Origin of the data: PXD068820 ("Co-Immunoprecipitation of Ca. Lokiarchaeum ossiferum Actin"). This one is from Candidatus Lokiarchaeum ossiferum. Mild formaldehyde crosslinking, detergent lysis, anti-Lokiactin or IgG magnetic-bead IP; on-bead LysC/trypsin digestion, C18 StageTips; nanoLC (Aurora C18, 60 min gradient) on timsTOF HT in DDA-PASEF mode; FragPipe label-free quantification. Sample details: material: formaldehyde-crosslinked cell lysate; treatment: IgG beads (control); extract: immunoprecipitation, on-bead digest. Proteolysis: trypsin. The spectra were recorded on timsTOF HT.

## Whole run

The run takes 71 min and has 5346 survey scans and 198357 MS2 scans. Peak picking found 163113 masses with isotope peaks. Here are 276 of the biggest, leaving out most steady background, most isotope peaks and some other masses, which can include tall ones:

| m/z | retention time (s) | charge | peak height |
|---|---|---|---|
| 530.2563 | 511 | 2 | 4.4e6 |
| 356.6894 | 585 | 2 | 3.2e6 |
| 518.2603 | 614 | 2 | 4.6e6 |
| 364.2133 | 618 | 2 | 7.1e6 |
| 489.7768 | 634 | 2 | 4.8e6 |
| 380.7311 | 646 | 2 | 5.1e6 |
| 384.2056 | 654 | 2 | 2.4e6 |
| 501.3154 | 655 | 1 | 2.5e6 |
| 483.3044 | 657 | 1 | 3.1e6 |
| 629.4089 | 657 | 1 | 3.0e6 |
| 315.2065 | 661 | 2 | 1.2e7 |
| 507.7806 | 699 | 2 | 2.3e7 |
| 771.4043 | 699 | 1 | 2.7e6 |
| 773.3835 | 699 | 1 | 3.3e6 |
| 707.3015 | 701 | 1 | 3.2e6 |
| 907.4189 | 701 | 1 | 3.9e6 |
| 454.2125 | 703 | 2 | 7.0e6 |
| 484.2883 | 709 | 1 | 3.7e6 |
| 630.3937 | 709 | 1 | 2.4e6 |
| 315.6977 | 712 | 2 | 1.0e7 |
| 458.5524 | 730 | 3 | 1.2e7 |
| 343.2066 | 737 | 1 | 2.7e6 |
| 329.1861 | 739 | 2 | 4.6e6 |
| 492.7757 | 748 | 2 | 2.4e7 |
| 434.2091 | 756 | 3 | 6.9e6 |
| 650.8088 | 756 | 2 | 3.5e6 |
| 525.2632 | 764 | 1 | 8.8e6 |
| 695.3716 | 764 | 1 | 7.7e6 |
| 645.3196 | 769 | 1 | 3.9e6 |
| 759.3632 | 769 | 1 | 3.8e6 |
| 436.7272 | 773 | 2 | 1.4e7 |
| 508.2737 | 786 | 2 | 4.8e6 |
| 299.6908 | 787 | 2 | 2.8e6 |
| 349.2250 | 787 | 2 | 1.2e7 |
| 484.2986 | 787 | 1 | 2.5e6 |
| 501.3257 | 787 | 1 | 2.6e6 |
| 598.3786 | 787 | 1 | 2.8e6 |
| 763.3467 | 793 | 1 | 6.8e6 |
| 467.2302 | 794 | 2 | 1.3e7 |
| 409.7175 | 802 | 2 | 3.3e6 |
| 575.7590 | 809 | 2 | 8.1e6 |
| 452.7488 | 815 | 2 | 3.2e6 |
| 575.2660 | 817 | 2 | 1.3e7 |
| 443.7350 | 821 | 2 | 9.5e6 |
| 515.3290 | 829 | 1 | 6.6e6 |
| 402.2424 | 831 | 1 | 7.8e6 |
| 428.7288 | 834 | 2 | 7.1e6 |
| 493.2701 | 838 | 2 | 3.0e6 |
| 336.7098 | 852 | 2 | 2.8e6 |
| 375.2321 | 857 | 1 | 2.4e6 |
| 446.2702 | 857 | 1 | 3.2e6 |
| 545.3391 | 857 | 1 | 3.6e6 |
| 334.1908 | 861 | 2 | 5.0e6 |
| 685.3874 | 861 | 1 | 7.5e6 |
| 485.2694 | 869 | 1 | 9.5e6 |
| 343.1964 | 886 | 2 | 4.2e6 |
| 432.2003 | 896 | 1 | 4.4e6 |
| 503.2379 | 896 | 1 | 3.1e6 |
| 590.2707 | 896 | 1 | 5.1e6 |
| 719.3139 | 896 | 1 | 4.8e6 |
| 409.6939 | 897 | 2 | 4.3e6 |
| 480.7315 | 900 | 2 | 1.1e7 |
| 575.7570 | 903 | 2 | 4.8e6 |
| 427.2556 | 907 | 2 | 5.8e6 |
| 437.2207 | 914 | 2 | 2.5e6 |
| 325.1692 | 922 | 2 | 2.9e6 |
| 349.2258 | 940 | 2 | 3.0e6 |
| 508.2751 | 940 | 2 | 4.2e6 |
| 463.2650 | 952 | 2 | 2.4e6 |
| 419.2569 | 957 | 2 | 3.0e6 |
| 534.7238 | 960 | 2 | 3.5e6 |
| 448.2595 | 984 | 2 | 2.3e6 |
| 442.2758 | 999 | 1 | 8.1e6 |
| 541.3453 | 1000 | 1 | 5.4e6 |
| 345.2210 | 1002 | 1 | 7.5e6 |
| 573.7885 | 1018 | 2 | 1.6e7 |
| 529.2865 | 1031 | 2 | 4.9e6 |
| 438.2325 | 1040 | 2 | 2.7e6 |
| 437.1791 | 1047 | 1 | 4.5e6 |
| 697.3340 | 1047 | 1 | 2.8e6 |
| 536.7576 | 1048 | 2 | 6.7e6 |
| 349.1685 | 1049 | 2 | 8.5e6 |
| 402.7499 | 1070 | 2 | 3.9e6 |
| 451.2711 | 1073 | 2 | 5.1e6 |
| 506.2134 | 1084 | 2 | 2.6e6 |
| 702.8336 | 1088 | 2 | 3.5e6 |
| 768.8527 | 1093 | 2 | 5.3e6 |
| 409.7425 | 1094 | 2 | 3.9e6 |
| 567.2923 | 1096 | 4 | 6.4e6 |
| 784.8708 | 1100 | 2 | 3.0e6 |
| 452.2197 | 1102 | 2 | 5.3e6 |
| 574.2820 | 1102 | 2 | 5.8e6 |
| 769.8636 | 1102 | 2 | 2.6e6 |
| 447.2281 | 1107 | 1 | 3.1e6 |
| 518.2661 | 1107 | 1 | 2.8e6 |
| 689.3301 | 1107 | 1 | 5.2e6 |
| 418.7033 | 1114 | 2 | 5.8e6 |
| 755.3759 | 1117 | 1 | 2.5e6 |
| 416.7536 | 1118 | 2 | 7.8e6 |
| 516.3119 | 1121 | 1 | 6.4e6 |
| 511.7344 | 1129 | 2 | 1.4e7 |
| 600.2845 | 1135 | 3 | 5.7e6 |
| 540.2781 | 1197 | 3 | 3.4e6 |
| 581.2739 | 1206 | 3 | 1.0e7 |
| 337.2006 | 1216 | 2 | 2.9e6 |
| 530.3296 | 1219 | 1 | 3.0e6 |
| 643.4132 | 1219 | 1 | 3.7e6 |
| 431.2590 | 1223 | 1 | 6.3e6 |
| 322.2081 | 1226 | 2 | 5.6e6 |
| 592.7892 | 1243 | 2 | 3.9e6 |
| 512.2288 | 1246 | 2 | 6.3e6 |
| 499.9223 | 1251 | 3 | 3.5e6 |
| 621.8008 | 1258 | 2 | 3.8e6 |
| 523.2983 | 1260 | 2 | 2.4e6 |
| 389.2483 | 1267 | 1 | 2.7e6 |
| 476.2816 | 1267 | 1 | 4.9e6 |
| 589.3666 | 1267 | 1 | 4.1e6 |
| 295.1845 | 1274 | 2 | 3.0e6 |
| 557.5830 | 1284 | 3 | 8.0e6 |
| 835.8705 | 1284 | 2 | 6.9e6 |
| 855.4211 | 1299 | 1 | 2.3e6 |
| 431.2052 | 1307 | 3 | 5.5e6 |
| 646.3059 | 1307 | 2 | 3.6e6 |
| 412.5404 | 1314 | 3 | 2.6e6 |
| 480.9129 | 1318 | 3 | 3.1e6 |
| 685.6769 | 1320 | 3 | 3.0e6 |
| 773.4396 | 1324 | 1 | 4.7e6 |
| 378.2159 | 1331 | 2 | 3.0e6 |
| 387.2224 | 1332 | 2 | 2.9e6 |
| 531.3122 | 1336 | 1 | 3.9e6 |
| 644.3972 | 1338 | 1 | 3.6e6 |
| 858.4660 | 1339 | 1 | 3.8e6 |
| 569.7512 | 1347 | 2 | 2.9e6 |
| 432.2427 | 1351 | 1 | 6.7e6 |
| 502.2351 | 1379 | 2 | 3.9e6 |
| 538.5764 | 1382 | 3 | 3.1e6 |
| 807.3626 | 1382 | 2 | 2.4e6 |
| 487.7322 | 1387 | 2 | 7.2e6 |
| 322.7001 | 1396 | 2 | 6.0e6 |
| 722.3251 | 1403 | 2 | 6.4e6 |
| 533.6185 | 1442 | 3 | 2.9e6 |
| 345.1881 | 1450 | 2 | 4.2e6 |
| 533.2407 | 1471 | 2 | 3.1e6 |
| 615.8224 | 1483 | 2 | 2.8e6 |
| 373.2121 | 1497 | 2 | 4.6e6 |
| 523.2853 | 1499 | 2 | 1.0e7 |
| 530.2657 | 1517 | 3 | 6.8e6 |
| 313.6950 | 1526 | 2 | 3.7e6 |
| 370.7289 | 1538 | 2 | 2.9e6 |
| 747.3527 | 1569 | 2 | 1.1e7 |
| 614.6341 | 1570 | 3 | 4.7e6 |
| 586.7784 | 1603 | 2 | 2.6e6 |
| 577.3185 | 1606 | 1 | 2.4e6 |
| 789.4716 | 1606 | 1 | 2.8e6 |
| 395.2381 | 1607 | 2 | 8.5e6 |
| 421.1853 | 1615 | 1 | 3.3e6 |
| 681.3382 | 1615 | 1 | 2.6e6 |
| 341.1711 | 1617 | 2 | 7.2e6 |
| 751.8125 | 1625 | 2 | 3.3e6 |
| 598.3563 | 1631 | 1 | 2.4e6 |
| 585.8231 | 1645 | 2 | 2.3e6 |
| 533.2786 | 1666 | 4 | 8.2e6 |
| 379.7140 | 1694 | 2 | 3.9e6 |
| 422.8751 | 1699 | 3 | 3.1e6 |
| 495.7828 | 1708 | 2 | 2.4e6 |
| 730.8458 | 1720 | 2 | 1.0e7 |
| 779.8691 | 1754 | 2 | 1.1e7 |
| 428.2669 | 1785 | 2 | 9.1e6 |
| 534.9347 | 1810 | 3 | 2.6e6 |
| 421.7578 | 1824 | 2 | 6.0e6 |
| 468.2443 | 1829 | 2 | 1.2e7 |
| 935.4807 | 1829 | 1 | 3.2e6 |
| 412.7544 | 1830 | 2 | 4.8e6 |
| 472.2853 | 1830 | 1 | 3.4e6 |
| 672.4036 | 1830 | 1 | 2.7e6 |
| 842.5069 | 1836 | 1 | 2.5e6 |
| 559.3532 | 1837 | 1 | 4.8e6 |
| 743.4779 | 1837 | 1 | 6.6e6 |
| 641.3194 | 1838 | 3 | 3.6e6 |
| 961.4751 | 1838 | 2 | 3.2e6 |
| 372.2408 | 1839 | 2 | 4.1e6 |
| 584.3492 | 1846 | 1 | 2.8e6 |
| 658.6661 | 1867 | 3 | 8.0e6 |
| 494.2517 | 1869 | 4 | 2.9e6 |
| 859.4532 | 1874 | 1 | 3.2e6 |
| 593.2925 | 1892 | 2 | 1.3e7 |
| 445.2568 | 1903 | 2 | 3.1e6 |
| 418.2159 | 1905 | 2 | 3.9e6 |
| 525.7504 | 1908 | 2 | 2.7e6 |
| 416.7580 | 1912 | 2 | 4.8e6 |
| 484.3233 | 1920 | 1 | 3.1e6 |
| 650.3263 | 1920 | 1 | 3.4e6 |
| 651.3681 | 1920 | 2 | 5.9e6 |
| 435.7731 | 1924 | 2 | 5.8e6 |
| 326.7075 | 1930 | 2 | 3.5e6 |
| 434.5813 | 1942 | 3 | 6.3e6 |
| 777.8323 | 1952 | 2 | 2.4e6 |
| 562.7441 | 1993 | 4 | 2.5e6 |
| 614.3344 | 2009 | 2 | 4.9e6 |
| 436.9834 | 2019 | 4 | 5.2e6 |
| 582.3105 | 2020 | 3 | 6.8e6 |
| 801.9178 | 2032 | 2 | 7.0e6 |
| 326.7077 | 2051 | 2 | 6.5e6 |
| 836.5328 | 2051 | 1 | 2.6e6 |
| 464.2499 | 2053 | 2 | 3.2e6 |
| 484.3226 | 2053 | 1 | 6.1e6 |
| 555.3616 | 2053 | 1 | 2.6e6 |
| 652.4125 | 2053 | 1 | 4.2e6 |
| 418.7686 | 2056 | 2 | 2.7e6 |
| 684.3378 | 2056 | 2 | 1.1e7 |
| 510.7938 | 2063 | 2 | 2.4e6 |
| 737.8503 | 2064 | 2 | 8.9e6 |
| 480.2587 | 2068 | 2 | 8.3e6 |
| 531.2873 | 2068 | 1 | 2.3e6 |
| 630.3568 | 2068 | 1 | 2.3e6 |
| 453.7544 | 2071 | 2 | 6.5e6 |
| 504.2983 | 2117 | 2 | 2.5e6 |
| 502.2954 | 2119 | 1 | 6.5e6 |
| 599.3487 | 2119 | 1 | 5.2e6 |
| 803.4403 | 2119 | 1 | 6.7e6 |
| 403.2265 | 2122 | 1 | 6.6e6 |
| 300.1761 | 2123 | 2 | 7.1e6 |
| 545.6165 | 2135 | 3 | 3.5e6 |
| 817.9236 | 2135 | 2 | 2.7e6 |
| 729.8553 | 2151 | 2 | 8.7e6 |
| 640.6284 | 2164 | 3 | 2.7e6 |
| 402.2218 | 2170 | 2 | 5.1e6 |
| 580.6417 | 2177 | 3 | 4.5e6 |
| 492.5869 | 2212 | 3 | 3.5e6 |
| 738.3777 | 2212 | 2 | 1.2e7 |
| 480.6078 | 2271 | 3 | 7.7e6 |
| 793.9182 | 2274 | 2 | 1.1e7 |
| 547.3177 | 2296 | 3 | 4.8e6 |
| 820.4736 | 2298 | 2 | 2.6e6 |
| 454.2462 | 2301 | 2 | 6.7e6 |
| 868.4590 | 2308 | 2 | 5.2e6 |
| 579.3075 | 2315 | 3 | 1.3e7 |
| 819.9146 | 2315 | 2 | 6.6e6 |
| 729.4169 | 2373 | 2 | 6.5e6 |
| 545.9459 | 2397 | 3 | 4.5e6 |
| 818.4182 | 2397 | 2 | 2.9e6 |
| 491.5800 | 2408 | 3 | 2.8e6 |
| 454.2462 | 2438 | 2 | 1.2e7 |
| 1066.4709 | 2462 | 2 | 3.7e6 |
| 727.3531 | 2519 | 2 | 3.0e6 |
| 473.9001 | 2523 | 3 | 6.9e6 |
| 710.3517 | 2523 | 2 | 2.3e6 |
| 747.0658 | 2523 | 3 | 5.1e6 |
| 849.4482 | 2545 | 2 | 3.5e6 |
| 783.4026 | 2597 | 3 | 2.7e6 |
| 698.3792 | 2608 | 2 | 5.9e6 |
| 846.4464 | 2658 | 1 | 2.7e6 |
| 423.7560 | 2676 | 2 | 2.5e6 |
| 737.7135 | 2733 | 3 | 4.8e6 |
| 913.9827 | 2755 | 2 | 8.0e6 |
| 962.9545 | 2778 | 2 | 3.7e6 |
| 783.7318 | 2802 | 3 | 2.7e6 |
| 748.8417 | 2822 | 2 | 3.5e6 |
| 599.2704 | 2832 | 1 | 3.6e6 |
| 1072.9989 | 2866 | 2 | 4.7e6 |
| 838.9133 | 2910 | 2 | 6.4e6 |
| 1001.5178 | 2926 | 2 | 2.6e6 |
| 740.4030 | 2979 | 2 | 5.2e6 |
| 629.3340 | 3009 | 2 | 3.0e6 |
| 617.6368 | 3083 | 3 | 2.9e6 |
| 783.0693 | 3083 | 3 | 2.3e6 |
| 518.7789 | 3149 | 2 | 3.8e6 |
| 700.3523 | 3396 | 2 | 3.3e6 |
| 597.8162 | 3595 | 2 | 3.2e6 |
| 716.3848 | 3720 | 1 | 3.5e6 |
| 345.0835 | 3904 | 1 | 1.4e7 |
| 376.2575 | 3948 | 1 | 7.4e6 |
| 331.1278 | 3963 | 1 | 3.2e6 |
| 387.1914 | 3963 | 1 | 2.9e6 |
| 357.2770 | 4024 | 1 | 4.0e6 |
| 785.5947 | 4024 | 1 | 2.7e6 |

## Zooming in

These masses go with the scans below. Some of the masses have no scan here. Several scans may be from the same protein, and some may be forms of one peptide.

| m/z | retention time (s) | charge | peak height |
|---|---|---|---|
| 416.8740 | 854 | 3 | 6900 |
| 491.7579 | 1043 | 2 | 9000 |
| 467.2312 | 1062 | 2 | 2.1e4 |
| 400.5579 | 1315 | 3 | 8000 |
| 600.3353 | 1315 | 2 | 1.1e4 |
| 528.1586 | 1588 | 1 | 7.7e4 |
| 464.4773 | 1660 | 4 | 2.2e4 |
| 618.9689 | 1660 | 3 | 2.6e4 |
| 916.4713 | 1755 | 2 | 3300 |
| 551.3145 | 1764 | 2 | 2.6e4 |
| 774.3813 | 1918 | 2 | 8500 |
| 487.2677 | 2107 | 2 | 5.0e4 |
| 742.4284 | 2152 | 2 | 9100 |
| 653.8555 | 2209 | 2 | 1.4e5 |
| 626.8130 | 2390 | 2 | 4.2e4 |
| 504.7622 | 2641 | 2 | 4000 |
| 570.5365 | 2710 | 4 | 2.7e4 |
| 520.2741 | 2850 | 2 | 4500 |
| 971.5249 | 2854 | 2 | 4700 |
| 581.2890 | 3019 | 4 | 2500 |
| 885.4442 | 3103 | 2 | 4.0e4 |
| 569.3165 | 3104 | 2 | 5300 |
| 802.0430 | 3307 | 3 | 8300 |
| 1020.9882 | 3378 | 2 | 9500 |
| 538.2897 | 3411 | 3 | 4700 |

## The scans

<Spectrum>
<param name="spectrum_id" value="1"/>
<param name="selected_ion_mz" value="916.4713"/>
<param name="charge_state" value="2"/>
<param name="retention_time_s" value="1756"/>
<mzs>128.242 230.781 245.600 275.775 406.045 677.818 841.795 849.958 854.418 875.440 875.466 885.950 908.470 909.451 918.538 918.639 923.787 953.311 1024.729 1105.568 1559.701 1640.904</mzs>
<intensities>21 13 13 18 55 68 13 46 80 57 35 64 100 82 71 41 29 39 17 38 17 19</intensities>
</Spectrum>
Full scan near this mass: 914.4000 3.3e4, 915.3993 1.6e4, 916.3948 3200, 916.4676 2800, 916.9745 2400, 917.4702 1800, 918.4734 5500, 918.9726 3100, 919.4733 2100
Assigned peaks: no ion series assigned
Proposed peptide: none found

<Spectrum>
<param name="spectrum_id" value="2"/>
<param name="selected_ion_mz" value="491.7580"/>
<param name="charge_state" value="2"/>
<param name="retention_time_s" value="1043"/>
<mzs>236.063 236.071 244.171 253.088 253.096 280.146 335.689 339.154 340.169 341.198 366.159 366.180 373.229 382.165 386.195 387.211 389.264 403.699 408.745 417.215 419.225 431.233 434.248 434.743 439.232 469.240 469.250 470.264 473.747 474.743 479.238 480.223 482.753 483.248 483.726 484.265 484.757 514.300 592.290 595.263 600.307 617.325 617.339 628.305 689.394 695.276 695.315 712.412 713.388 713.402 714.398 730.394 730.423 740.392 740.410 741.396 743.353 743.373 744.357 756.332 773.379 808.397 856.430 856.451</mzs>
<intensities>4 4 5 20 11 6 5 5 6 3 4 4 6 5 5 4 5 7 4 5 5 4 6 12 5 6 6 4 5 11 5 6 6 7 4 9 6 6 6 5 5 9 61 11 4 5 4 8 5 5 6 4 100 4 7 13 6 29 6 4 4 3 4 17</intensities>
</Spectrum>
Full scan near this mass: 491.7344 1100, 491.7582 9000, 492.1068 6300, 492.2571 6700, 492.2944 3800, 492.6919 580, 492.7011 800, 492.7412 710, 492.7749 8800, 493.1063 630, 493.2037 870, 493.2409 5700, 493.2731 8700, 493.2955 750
Assigned peaks: 730.423 y6, 617.339 y5, 253.096 b2, 712.412 y6-H2O, 483.248 parent-NH3^2+, 480.223 b4, 482.753 parent-H2O^2+, 434.248 y7^2+, 713.388 y6-NH3, 600.307 y5-NH3, 479.238 HLNN internal, 339.154 b6-H2O^2+, 366.180 b3, 695.315 b6, 808.397 b7
Proposed peptide: DHLNNTLR
Confidence: very strong
Source protein: AAA+ ATPase domain-containing protein (NEF87_004165, A0ABY6HWJ9)

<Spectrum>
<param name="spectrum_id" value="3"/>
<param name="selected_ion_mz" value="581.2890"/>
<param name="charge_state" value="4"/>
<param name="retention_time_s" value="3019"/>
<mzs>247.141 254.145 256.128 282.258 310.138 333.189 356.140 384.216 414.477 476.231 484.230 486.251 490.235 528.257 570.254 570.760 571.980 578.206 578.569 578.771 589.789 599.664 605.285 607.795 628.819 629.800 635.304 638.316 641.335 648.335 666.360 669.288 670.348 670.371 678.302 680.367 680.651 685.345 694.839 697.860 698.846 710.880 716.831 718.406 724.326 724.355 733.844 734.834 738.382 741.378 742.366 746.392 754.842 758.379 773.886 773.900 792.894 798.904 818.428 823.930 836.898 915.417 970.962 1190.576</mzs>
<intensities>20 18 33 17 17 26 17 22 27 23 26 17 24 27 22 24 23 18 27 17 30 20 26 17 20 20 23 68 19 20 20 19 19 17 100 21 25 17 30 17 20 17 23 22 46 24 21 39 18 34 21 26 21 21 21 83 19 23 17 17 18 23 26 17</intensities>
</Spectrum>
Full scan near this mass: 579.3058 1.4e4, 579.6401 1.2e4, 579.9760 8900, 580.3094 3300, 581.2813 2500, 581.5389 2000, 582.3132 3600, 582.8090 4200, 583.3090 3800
Assigned peaks: 678.302 y10^2+, 734.834 y11^2+, 741.378 b6, 333.189 y2, 970.962 y15^2+, 570.760 y8^2+ isotope, 490.235 y11^3+, 724.355 b6-NH3, 915.417 y6, 570.254 y8^2+, 247.141 b4-H2O^2+, 669.288 y10-H2O^2+
Proposed peptide: [Carbamyl]-KIPEETILTDSHHVWC[Carbamidomethyl]WK
Confidence: very weak
Source protein: Glucose import ATP-binding protein GlcV (NEF87_000727, A0ABY6HNI6), if the peptide is right

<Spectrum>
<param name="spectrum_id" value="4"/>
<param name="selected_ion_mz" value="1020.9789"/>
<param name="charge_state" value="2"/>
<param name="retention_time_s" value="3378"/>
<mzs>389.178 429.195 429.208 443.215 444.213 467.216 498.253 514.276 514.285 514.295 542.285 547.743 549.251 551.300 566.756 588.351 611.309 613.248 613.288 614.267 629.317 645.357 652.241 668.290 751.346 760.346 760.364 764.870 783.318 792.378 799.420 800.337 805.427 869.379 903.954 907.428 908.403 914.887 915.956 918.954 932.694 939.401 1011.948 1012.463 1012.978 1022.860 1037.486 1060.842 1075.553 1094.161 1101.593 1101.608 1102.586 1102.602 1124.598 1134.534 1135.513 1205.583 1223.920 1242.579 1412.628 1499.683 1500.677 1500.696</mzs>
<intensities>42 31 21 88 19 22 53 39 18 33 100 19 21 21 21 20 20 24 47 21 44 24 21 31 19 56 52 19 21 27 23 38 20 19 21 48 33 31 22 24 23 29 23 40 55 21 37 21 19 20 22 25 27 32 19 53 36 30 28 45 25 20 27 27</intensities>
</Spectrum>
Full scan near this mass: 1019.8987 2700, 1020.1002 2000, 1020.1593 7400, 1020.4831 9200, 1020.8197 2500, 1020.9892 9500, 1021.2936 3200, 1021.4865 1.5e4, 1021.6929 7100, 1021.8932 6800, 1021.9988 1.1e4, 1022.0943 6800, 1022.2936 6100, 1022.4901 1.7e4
Assigned peaks: 542.285 b5, 443.215 b4, 760.346 y6, 498.253 y4, 1134.534 b10, 907.428 y7, 613.288 y5, 629.317 b6, 1012.463 parent-NH3^2+, 1135.513 y9, 914.887 y15^2+, 792.378 b7, 1500.677 y12 isotope, 1500.696 y12 isotope, 1412.628 y11, 1499.683 y12, 611.309 b6-H2O, 514.285 a5
Proposed peptide: LVDDVSYNDIFFDTYSK
Confidence: very strong
Source protein: AAA+ ATPase domain-containing protein (NEF87_004165, A0ABY6HWJ9)

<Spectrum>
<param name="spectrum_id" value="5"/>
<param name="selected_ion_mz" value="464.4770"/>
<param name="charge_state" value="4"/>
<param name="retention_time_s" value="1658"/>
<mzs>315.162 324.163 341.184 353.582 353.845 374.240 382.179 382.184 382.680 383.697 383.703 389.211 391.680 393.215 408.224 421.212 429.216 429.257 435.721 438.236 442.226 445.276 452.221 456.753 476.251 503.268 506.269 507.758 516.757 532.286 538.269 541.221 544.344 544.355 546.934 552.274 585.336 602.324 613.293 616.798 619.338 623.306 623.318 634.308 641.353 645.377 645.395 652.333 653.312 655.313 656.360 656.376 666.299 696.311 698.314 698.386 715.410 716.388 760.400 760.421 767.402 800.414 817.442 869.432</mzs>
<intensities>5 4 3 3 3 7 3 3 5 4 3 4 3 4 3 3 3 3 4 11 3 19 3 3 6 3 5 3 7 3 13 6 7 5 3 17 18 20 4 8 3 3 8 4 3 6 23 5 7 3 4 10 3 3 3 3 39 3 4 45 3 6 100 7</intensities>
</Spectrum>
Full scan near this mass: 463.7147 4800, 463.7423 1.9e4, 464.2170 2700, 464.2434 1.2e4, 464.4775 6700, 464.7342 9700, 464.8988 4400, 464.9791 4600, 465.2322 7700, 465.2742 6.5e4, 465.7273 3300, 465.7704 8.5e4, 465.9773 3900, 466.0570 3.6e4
Assigned peaks: 552.274 b9^2+, 616.798 b10^2+, 623.318 y6, 869.432 b7, 476.251 y5, 389.211 y4
Proposed peptide: AEHLDRFPHEFSGGQK
Confidence: strong
Source protein: Glucose import ATP-binding protein GlcV (NEF87_000727, A0ABY6HNI6)

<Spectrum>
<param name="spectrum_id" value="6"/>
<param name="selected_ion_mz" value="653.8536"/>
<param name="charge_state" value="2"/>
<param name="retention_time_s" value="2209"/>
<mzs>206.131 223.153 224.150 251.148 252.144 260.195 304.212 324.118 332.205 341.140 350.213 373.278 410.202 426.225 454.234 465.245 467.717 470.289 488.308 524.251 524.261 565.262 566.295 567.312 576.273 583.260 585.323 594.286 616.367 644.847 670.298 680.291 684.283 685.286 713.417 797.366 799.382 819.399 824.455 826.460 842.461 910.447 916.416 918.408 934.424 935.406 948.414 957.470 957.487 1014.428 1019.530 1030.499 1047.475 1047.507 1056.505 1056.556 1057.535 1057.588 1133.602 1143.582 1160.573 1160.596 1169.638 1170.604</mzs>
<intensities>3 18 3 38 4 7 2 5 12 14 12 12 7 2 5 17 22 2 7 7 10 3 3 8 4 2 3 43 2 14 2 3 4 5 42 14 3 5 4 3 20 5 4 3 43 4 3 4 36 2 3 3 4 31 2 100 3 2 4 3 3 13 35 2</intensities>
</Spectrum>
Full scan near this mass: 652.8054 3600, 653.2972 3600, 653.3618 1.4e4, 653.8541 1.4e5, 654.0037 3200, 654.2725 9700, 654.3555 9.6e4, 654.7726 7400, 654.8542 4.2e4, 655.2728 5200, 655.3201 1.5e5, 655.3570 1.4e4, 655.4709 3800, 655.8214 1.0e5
Assigned peaks: 934.424 b8, 1047.507 b9, 644.847 parent-H2O^2+, 1160.596 b10, 373.278 y3, 488.308 y4, 260.195 y2, 819.399 b7, 916.416 b8-H2O, 1143.582 b10-NH3, 1030.499 b9-NH3, 616.367 y5, 470.289 y4-H2O
Proposed peptide: TNFSQLQDLLK
Confidence: strong
Source protein: Nitrilase (NEF87_004711, A0ABY6HYK6)

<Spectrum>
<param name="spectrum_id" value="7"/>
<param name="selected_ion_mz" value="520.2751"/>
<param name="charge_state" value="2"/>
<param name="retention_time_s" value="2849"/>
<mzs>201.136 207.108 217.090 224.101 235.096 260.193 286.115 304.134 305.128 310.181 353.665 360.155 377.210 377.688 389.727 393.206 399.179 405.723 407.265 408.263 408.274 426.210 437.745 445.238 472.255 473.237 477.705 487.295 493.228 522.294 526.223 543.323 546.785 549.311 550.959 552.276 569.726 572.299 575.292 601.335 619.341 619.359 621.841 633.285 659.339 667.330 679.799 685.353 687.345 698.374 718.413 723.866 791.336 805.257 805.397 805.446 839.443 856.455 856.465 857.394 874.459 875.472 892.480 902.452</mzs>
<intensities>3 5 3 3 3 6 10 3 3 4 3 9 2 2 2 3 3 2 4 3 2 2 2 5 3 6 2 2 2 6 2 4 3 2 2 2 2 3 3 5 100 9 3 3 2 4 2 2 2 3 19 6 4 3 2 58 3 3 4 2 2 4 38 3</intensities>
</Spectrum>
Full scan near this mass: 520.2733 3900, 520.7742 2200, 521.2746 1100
Assigned peaks: 619.341 y5, 805.446 y7, 892.480 y8, 718.413 y6, 360.155 PDF internal, 522.294 y4, 473.237 PDFL internal, 260.193 y2, 601.335 y5-H2O, 407.265 y3, 310.181 y5^2+, 304.134 b3-H2O, 633.285 b6, 437.745 y8-H2O^2+, 874.459 y8-H2O
Proposed peptide: FSSVPDFLK
Confidence: very strong
Source protein: AAA+ ATPase domain-containing protein (NEF87_004165, A0ABY6HWJ9)

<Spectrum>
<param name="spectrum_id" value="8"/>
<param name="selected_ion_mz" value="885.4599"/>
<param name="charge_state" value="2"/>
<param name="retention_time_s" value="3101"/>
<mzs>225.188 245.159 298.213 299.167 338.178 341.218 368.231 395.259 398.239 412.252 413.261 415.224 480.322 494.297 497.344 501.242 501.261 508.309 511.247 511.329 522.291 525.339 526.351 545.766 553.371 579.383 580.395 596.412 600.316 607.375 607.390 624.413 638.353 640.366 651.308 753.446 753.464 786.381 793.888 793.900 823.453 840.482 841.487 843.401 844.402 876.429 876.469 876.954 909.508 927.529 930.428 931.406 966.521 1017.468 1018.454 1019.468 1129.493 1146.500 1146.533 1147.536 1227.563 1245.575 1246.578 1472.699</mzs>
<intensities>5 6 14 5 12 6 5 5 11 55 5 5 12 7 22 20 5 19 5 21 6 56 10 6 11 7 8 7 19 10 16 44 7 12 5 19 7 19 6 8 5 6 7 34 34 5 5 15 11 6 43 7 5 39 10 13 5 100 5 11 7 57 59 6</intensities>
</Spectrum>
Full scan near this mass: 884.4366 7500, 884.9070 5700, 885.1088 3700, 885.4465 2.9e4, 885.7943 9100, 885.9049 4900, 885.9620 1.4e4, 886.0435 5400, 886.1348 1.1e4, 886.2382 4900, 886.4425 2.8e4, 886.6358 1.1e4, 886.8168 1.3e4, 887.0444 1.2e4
Assigned peaks: 1146.500 y10, 1246.578 y11 isotope, 1245.575 y11, 525.339 b5, 412.252 b4, 624.413 b6, 930.428 y8, 1017.468 y9, 844.402 y7 isotope, 843.401 y7, 497.344 a5, 501.242 y3, 508.309 b5-NH3, 600.316 y4, 786.381 y6, 753.446 b7, 876.954 parent-NH3^2+, 298.213 b3, 338.178 y2, 909.508 b9-H2O, 607.375 b6-NH3, 1227.563 y11-H2O, 596.412 a6, 1472.699 y13, 927.529 b9, 341.218 LLN internal, 840.482 b8, 1129.493 y10-NH3, 823.453 b8-NH3, 966.521 b10-H2O
Proposed peptide: ALLNLVESSGGEVYYR
Confidence: very strong
Source protein: Glucose import ATP-binding protein GlcV (NEF87_000727, A0ABY6HNI6)

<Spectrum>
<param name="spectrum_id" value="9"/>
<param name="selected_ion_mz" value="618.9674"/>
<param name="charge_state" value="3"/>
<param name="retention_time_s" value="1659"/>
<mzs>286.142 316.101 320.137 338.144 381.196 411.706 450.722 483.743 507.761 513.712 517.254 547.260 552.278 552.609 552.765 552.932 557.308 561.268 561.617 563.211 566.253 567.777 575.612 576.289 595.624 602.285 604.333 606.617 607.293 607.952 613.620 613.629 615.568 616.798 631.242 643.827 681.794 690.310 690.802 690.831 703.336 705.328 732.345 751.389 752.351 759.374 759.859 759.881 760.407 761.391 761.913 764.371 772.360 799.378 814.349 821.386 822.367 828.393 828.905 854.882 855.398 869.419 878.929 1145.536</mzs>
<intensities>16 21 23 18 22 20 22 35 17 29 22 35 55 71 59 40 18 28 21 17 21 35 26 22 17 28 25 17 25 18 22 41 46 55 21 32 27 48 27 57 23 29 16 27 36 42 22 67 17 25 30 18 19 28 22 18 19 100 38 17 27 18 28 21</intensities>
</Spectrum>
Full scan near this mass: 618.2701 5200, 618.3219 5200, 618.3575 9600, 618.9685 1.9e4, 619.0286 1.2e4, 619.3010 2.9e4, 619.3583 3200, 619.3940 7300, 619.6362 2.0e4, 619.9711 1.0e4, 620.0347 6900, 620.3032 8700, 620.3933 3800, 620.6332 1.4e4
Same neutral mass as scan 5, at another charge and at about the same time. Shared peaks include that scan's b7, b9^2+ and b10^2+.
Assigned peaks: 759.881 y13^2+ isotope, 552.278 b9^2+, 616.798 b10^2+, 759.374 y13^2+, 752.351 y7, 483.743 b8^2+, 705.328 b6-NH3, 320.137 b3-H2O, 566.253 b5, 869.419 b7, 338.144 b3, 854.882 b15^2+
Proposed peptide: AEHLDRFPHEFSGGQK
Confidence: strong
Source protein: Glucose import ATP-binding protein GlcV (NEF87_000727, A0ABY6HNI6)

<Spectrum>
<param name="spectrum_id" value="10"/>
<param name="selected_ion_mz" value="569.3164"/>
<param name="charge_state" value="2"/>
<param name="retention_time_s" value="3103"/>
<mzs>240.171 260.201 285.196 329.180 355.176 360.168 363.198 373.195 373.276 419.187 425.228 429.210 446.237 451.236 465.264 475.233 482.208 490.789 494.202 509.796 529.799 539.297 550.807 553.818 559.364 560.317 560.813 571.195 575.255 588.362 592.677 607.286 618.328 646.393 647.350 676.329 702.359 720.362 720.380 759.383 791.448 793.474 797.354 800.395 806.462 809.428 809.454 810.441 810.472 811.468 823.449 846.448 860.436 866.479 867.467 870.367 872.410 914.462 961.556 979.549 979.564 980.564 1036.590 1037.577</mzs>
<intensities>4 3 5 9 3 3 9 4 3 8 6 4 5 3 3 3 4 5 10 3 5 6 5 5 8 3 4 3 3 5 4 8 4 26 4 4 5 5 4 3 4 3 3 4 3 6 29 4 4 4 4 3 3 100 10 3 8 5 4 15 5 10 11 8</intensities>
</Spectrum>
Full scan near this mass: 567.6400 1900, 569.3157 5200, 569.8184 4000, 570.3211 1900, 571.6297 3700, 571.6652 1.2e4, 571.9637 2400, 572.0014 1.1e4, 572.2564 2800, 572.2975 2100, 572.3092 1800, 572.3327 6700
Assigned peaks: 866.479 y7, 809.454 y6, 646.393 y5, 1036.590 y9, 494.202 GYSW internal, 329.180 b4, 559.364 y4, 425.228 y7-NH3^2+, 979.564 y8, 560.813 parent-NH3^2+, 961.556 y8-H2O, 791.448 y6-H2O, 373.276 y3, 260.201 y2, 509.796 y9-H2O^2+, 860.436 b8-H2O, 560.317 parent-H2O^2+
Proposed peptide: TGLGYSWLIK
Confidence: very strong
Source protein: AAA+ ATPase domain-containing protein (NEF87_004165, A0ABY6HWJ9)

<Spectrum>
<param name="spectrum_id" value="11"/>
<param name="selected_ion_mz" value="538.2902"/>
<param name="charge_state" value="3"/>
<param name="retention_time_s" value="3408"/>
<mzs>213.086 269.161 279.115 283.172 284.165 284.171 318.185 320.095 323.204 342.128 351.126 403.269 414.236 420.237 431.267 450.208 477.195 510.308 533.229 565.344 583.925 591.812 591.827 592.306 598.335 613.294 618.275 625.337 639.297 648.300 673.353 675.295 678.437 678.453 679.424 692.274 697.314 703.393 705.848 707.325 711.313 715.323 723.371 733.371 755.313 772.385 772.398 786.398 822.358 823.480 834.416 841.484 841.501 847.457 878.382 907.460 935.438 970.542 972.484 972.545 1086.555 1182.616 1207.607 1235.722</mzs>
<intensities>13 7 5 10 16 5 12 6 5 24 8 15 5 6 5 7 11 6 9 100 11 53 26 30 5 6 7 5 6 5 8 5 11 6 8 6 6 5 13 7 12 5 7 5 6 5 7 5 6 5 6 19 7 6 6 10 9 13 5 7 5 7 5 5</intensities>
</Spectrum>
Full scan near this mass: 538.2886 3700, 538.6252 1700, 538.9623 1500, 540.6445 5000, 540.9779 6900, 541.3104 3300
Assigned peaks: 565.344 y5, 591.812 y10^2+, 342.128 PDE internal, 403.269 a4, 970.542 y8, 318.185 b3, 678.437 y6, 283.172 y5^2+, 907.460 a8, 935.438 b8, 1182.616 y10, 618.275 PDEYL internal, 841.501 y7, 510.308 b5-H2O, 625.337 b6-H2O, 284.171 y2, 431.267 b4, 772.385 b7
Proposed peptide: FLGIPDEYLPALHK
Confidence: very strong
Source protein: Proline--tRNA ligase (proS, A0ABY6HV82)

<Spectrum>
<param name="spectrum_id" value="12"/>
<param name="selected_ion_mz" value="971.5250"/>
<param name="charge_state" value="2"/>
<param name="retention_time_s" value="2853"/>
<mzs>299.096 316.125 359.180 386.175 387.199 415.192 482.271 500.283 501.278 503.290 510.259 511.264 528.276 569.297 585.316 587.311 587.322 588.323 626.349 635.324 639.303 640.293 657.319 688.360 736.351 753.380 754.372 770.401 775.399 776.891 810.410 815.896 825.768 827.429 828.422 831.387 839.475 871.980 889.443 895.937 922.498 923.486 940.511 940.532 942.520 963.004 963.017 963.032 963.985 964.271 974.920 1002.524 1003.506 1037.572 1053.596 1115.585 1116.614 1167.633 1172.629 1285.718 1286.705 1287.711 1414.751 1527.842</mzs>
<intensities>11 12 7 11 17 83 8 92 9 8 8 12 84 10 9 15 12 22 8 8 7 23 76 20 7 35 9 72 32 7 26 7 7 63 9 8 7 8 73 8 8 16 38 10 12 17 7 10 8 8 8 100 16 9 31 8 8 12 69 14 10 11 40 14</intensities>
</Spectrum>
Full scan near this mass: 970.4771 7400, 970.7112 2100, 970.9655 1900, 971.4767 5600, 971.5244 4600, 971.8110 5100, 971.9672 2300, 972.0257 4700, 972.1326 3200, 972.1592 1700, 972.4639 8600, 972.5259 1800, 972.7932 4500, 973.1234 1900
Assigned peaks: 1002.524 y10, 500.283 y5, 528.276 b5, 415.192 b4, 657.319 b6, 889.443 y9, 770.401 b7, 1172.629 y12, 827.429 b8, 1414.751 y14, 940.511 b9, 753.380 b7-NH3, 775.399 y8, 1053.596 b10, 810.410 b8-NH3, 640.293 b6-NH3, 688.360 y7, 963.004 parent-NH3^2+, 387.199 a4, 923.486 b9-NH3, 587.311 y6, 1527.842 y15, 1285.718 y13, 316.125 b3, 1167.633 b11, 299.096 b3-NH3, 569.297 y6-H2O, 922.498 b9-H2O, 510.259 b5-H2O, 1115.585 y11, 639.303 b6-H2O
Proposed peptide: NSNVIELGIINSTSPGQAK
Confidence: very strong
Source protein: AAA+ ATPase domain-containing protein (NEF87_004165, A0ABY6HWJ9)

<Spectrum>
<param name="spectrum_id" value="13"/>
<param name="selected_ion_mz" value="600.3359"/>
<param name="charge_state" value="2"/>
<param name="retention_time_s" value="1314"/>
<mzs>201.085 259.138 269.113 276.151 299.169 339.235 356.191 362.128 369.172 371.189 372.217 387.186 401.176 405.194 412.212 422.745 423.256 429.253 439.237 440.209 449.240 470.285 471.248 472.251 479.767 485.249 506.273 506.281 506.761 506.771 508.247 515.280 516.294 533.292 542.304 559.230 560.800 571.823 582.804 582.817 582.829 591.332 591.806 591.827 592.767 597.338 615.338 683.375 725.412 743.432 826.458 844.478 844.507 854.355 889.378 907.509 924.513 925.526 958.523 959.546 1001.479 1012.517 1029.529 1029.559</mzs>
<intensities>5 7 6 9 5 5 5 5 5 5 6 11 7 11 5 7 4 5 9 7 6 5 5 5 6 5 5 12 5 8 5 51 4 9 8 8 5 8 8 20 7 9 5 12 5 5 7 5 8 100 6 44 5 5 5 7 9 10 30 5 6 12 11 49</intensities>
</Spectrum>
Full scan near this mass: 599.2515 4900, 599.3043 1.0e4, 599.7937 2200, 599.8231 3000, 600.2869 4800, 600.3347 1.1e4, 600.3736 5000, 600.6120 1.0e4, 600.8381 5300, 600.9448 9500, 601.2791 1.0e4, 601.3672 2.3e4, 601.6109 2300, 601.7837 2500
Assigned peaks: 743.432 y6, 515.280 y9^2+, 1029.559 y9, 844.478 y7, 958.523 y8, 591.827 parent-NH3^2+, 506.281 y9-H2O^2+, 1012.517 y9-NH3, 387.186 y3-H2O, 405.194 y3, 533.292 y4, 591.332 parent-H2O^2+, 924.513 b9, 276.151 y2, 439.237 b5-H2O, 506.771 y9-NH3^2+, 725.412 y6-H2O, 571.823 y10^2+, 440.209 b5-NH3, 422.745 y7^2+, 826.458 y7-H2O, 372.217 y6^2+, 479.767 y8^2+, 299.169 IAN internal, 356.191 b4, 471.248 y8-NH3^2+
Proposed peptide: GIANTPIKEEK
Confidence: very strong
Source protein: Aminopeptidase (NEF87_002582, A0ABY6HVA7)

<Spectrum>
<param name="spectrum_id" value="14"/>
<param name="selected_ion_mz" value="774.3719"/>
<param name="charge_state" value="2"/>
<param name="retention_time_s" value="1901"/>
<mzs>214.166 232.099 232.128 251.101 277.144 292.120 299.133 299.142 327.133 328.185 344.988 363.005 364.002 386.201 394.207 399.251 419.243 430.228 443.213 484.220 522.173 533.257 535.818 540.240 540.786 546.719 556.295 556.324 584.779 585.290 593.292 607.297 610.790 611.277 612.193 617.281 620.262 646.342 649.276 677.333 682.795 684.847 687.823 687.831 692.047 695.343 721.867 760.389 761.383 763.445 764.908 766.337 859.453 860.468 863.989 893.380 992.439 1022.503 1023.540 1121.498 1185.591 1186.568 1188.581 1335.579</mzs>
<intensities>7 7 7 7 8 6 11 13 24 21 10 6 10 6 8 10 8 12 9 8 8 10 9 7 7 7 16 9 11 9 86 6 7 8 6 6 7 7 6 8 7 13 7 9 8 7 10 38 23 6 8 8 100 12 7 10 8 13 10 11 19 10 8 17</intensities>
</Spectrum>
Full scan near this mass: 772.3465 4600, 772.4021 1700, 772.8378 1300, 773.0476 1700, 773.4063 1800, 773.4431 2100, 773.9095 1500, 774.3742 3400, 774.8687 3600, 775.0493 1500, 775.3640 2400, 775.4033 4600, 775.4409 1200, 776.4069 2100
Assigned peaks: 328.185 b3, 1335.579 y11, 556.295 b5, 1121.498 y9, 893.380 y7, 992.439 y8, 610.790 y10^2+, 617.281 y5-H2O
Proposed peptide: IVDVEVEETEEEK
Confidence: strong
Source protein: peptidylprolyl isomerase (NEF87_003691, A0ABY6HVI2)

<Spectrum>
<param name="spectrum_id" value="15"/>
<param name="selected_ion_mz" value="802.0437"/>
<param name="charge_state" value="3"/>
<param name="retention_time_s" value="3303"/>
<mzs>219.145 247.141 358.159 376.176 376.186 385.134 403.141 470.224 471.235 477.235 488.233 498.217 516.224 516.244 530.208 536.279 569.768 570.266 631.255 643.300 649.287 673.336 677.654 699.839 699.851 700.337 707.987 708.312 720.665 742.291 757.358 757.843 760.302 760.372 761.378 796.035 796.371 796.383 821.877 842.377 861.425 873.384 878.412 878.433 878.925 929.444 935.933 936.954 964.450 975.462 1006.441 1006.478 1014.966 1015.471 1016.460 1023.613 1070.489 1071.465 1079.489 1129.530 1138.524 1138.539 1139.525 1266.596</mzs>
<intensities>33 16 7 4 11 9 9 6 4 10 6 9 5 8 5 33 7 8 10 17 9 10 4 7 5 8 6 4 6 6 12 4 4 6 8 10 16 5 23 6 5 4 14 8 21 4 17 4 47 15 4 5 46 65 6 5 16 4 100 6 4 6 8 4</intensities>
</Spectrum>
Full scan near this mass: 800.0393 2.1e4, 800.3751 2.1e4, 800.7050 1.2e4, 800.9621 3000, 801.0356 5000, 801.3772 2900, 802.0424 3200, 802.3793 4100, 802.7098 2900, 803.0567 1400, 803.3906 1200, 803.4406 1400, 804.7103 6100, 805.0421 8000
Assigned peaks: 1079.489 y18^2+, 1015.471 y17^2+ isotope, 964.450 y16^2+, 1014.966 y17^2+, 219.145 a2, 536.279 y4, 821.877 y13^2+, 643.300 y10^2+, 935.933 y15^2+, 796.371 parent-NH3^3+, 247.141 b2, 1070.489 y18-H2O^2+, 975.462 y8, 878.412 y14^2+, 757.358 y12^2+, 376.186 b3, 477.235 b4, 673.336 y5, 796.035 parent-H2O^3+, 649.287 b6, 700.337 y11^2+ isotope, 570.266 y9^2+ isotope, 516.244 b5-H2O, 699.839 y11^2+, 569.768 y9^2+, 358.159 DIE internal, 488.233 y8^2+, 760.372 y6, 861.425 y7, 873.384 b8-H2O, 1266.596 b11, 1138.524 y9, 1006.441 b9
Proposed peptide: FVETGDIEDIFYNTSHPYTR
Confidence: very strong
Source protein: Glucose import ATP-binding protein GlcV (NEF87_000727, A0ABY6HNI6)

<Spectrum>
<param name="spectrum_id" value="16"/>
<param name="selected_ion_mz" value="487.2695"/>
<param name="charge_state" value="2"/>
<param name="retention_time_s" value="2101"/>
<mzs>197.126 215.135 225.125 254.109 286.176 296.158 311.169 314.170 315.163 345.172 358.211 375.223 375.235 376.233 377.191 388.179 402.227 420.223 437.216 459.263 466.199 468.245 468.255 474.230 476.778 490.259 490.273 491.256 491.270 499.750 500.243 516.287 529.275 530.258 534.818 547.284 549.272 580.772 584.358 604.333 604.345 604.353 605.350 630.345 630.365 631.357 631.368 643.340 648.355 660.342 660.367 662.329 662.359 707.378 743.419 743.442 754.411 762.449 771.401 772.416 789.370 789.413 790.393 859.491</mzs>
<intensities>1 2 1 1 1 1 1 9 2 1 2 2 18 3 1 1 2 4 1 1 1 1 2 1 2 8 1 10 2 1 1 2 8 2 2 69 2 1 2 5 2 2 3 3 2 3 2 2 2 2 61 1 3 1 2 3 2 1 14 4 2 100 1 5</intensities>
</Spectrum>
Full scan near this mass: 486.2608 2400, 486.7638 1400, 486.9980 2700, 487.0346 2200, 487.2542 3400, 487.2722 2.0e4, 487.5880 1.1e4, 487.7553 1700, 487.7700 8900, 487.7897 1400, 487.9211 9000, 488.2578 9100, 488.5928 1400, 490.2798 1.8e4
Assigned peaks: 789.413 y7, 547.284 y5, 660.367 y6, 375.235 y3, 771.401 y7-H2O, 314.170 b3, 529.275 y5-H2O, 490.259 y4, 530.258 y5-NH3, 643.340 y6-NH3, 358.211 y3-NH3, 286.176 a3, 296.158 b3-H2O
Proposed peptide: AIEIGDSLR
Confidence: very strong
Source protein: Exosome complex component Rrp42 (NEF87_002549, A0ABY6HUP0)

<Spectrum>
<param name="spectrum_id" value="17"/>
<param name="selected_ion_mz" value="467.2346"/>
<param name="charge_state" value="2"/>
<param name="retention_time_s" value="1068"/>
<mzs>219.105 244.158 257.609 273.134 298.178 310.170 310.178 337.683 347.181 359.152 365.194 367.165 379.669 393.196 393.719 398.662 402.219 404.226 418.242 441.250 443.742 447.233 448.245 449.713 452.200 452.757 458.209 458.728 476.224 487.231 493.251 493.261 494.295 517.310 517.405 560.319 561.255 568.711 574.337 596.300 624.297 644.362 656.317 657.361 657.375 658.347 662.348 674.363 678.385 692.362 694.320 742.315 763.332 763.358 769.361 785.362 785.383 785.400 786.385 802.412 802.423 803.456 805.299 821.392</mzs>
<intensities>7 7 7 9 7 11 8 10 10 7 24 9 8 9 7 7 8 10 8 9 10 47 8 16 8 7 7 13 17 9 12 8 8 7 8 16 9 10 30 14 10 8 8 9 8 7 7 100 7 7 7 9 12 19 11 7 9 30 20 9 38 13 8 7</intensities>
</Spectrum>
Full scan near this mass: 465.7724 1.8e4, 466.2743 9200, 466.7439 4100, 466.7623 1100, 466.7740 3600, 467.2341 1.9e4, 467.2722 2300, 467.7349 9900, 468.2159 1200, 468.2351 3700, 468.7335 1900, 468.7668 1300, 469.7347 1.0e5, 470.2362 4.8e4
Assigned peaks: 674.363 y5, 447.233 y3, 802.423 y6, 785.400 y6-NH3, 365.194 NLH internal, 560.319 y4, 596.300 a5, 458.728 parent-NH3^2+, 493.251 QNLH internal, 624.297 b5, 337.683 y5^2+, 393.196 y6-NH3^2+, 487.231 b4, 310.178 y2
Proposed peptide: MQNLHYK
Confidence: very strong
Source protein: Aminopeptidase (NEF87_002582, A0ABY6HVA7)

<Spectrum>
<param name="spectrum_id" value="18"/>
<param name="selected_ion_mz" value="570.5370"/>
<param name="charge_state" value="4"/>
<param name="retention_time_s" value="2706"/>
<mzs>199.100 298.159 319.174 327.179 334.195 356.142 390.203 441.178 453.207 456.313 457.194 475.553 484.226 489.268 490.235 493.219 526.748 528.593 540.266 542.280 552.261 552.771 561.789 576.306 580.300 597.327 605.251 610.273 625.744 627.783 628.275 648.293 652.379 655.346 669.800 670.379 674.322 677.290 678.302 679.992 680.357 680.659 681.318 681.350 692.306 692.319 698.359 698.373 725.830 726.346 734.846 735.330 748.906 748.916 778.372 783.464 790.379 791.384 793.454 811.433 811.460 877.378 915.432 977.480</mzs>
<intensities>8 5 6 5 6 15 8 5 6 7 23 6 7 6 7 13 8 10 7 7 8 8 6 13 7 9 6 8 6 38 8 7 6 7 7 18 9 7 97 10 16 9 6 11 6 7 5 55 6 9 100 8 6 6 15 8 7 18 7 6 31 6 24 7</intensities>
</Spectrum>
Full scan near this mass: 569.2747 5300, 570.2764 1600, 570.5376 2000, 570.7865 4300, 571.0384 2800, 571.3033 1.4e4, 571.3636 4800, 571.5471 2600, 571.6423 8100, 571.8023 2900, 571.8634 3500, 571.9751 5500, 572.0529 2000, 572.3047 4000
Assigned peaks: 734.846 y11^2+, 678.302 y10^2+, 698.373 b6, 627.783 y9^2+, 811.460 b7, 915.432 y6, 457.194 PEET internal, 670.379 a6, 791.384 y12^2+, 680.357 b6-H2O, 778.372 y5, 493.219 y3, 681.350 b6-NH3, 679.992 y16^3+, 597.327 b5, 526.748 y7^2+, 783.464 a7, 580.300 b5-NH3, 490.235 y11^3+, 793.454 b7-H2O, 441.178 TDSH internal
Proposed peptide: KIPEETILTDSHHVWC[Carbamidomethyl]WK
Confidence: very strong
Source protein: Glucose import ATP-binding protein GlcV (NEF87_000727, A0ABY6HNI6)

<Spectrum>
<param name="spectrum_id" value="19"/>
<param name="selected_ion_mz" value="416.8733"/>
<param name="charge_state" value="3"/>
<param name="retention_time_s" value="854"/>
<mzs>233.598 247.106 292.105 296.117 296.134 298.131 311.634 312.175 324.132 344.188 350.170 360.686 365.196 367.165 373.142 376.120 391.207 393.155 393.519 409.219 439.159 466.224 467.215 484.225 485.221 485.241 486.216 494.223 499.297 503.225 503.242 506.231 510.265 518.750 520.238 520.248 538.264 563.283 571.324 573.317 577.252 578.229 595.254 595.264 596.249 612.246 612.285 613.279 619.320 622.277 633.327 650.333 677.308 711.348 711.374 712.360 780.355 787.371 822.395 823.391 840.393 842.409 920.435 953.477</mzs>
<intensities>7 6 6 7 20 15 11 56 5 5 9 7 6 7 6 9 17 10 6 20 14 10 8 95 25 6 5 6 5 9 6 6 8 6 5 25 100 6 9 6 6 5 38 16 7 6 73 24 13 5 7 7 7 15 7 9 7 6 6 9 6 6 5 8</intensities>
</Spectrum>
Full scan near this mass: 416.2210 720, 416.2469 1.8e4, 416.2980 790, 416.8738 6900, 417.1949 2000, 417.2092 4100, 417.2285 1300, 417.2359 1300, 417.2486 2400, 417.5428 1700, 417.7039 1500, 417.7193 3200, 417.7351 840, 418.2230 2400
Assigned peaks: 538.264 b5, 484.225 y4, 612.285 y5, 312.175 y2, 595.254 y5-NH3, 520.248 b5-H2O, 296.134 b3, 409.219 b4, 391.207 b4-H2O, 298.131 y5-NH3^2+, 711.348 y6, 619.320 b6-H2O, 466.224 y4-H2O, 953.477 y8, 510.265 a5, 840.393 y7, 822.395 b8
Proposed peptide: GHTIEVQGDHR
Confidence: very strong
Source protein: Protein translation factor SUI1 (NEF87_004695, A0ABY6HYB3)

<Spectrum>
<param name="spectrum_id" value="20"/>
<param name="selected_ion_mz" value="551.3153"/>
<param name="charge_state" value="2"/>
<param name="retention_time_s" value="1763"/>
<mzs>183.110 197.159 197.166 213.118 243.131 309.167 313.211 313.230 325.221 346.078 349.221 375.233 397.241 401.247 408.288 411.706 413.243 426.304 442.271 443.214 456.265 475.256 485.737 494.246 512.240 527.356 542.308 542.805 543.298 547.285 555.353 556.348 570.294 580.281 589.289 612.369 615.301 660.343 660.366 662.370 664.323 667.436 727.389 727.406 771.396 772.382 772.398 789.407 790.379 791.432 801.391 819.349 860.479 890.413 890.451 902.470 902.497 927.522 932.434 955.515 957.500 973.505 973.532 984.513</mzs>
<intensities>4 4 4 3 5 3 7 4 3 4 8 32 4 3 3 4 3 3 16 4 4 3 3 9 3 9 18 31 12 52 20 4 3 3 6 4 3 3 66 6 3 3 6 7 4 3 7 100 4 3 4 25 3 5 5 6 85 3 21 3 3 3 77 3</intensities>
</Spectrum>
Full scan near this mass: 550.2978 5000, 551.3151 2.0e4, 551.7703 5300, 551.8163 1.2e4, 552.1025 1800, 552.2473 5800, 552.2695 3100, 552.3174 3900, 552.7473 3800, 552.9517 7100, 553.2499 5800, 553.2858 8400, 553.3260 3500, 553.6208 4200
Compared with scan 16, the neutral mass is about 128.09 Da heavier. Recurring here: that scan's y3, y5, y6 and y7. Moved by the same mass: scan 16's b3 to 442.271 (b4 here).
Assigned peaks: 789.407 y7, 902.497 y8, 973.532 y9, 660.366 y6, 547.285 y5, 375.233 y3, 542.805 parent-NH3^2+, 555.353 b5, 542.308 parent-H2O^2+, 442.271 b4, 527.356 a5, 727.406 b7, 313.230 b3, 771.396 y7-H2O, 612.369 b6, 183.110 b2-NH3, 413.243 IEIG internal, 772.382 y7-NH3, 955.515 y9-H2O, 927.522 b9
Proposed peptide: KAIEIGDSLR
Confidence: very strong
Source protein: Exosome complex component Rrp42 (NEF87_002549, A0ABY6HUP0)

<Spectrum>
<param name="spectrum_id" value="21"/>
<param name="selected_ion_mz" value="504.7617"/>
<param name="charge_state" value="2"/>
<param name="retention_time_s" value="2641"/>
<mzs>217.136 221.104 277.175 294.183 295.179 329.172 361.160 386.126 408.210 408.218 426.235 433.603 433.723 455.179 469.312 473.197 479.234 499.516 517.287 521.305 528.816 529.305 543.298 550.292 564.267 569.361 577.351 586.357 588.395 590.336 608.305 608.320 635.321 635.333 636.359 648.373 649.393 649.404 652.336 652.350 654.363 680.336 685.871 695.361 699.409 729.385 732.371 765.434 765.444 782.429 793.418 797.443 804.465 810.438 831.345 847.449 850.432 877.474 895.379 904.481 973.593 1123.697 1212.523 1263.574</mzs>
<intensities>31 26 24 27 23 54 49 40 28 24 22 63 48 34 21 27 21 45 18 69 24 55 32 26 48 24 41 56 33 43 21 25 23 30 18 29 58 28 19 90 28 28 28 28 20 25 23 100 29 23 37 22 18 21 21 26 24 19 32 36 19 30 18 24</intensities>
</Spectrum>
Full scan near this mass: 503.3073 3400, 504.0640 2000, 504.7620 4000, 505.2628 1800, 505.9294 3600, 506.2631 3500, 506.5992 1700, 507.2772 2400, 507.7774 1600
Assigned peaks: 765.434 y6, 652.350 y5, 521.305 y4, 294.183 y2, 408.218 y3, 635.321 y5-NH3
Proposed peptide: DQLMINFK
Confidence: very strong
Source protein: Aminopeptidase (NEF87_002582, A0ABY6HVA7)

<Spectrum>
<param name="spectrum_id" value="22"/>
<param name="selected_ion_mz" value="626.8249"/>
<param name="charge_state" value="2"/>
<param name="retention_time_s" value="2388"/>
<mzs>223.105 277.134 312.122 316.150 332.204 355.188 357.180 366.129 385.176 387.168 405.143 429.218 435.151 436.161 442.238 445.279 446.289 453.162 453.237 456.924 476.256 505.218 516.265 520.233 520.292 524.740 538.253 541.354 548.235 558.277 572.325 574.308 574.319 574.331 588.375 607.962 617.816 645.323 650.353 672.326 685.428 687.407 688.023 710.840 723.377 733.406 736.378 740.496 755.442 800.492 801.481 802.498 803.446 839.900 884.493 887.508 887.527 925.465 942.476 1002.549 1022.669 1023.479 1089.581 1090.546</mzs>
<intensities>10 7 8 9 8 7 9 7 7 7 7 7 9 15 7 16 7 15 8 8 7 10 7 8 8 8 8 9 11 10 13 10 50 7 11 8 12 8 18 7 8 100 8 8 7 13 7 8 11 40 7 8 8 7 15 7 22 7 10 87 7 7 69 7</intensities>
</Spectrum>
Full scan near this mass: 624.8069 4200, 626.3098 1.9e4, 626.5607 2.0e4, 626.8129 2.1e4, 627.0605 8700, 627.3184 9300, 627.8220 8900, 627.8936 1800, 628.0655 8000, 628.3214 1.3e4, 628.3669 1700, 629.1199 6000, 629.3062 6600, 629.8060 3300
Assigned peaks: 687.407 y6, 1002.549 y9, 1089.581 y10, 574.319 y5, 800.492 y7, 887.527 y8, 445.279 y4, 453.162 b4, 617.816 parent-H2O^2+, 548.235 b5-H2O, 223.105 a2, 316.150 DSI internal, 435.151 b4-H2O, 366.129 b3
Proposed peptide: YSDSILELQGK
Confidence: very strong
Source protein: Aminopeptidase (NEF87_002582, A0ABY6HVA7)

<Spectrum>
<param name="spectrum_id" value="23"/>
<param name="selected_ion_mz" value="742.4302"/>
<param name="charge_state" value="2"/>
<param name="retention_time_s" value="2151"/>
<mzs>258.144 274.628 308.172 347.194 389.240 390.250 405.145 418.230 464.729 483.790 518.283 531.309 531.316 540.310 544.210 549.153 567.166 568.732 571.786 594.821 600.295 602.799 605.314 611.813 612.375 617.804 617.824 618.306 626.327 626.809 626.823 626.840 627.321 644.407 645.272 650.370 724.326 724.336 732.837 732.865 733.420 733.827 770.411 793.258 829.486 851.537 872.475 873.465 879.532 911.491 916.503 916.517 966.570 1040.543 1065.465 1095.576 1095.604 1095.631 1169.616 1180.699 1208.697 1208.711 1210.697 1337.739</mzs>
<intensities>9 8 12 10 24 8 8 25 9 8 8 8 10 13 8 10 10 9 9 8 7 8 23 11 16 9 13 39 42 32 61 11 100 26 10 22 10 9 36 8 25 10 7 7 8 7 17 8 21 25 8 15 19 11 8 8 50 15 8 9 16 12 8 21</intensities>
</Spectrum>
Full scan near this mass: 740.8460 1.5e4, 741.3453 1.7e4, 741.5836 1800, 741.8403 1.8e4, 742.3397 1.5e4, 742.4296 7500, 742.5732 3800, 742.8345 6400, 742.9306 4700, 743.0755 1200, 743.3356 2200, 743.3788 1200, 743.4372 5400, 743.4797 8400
Assigned peaks: 1095.604 b11, 733.420 parent-H2O^2+, 389.240 y3, 605.314 y5, 650.370 y12^2+, 879.532 b9, 1337.739 b13, 966.570 b10, 872.475 y8, 1208.697 b12, 612.375 b6, 1180.699 a12, 258.144 y2-H2O, 518.283 y4, 1169.616 y11-NH3, 483.790 b10^2+
Proposed peptide: ALLSARPAVSEIEK
Confidence: very strong
Source protein: Glucose import ATP-binding protein GlcV (NEF87_000727, A0ABY6HNI6)

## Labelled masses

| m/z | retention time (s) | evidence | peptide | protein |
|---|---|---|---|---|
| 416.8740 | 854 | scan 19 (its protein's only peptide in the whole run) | GHTIEVQGDHR | Protein translation factor SUI1 (A0ABY6HYB3) (rests on one peptide) |
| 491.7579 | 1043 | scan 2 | DHLNNTLR | AAA+ ATPase domain-containing protein (A0ABY6HWJ9) |
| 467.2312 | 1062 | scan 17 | MQNLHYK | Aminopeptidase (A0ABY6HVA7) |
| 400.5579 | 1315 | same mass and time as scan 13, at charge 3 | GIANTPIKEEK | Aminopeptidase (A0ABY6HVA7) |
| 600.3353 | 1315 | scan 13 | GIANTPIKEEK | Aminopeptidase (A0ABY6HVA7) |
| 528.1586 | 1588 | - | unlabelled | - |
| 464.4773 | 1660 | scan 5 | AEHLDRFPHEFSGGQK | Glucose import ATP-binding protein GlcV (A0ABY6HNI6) |
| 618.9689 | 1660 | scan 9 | AEHLDRFPHEFSGGQK | Glucose import ATP-binding protein GlcV (A0ABY6HNI6) |
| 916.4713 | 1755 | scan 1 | unlabelled | - |
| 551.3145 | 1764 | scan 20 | KAIEIGDSLR | Exosome complex component Rrp42 (A0ABY6HUP0) |
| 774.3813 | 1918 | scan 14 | IVDVEVEETEEEK | peptidylprolyl isomerase (A0ABY6HVI2) |
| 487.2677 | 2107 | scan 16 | AIEIGDSLR | Exosome complex component Rrp42 (A0ABY6HUP0) |
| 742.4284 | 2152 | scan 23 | ALLSARPAVSEIEK | Glucose import ATP-binding protein GlcV (A0ABY6HNI6) |
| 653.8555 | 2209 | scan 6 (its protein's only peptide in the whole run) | TNFSQLQDLLK | Nitrilase (A0ABY6HYK6) (rests on one peptide) |
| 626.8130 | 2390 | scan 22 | YSDSILELQGK | Aminopeptidase (A0ABY6HVA7) |
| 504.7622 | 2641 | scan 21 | DQLMINFK | Aminopeptidase (A0ABY6HVA7) |
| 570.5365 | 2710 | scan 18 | KIPEETILTDSHHVWC[Carbamidomethyl]WK | Glucose import ATP-binding protein GlcV (A0ABY6HNI6) |
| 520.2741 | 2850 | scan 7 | FSSVPDFLK | AAA+ ATPase domain-containing protein (A0ABY6HWJ9) |
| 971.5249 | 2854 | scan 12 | NSNVIELGIINSTSPGQAK | AAA+ ATPase domain-containing protein (A0ABY6HWJ9) |
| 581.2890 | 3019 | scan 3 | [Carbamyl]-KIPEETILTDSHHVWC[Carbamidomethyl]WK (only a guess) | Glucose import ATP-binding protein GlcV (A0ABY6HNI6), if the peptide is right |
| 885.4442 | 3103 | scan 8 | ALLNLVESSGGEVYYR | Glucose import ATP-binding protein GlcV (A0ABY6HNI6) |
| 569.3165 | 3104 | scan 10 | TGLGYSWLIK | AAA+ ATPase domain-containing protein (A0ABY6HWJ9) |
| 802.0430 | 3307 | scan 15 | FVETGDIEDIFYNTSHPYTR | Glucose import ATP-binding protein GlcV (A0ABY6HNI6) |
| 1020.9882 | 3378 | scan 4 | LVDDVSYNDIFFDTYSK | AAA+ ATPase domain-containing protein (A0ABY6HWJ9) |
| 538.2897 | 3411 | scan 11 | FLGIPDEYLPALHK | proS |

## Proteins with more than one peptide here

- Scans 2, 4, 7, 10 and 12: 5 peptides of AAA+ ATPase domain-containing protein (NEF87_004165, A0ABY6HWJ9). These scans cover residues 22-31, 101-117, 353-369 and 410-428 of its 489 residues.
- Scans 5, 8, 9, 15, 18 and 23: 5 peptides of Glucose import ATP-binding protein GlcV (NEF87_000727, A0ABY6HNI6). These scans cover residues 75-90, 160-175, 248-281 and 318-335 of its 340 residues. Scan 3 may belong here too.
- Scans 13, 17, 21 and 22: 4 peptides of Aminopeptidase (NEF87_002582, A0ABY6HVA7). These scans cover residues 1-7, 68-75, 151-161 and 521-531 of its 822 residues.
- Scans 16 and 20: 2 peptides of Exosome complex component Rrp42 (NEF87_002549, A0ABY6HUP0). These scans cover residues 252-261 of its 274 residues.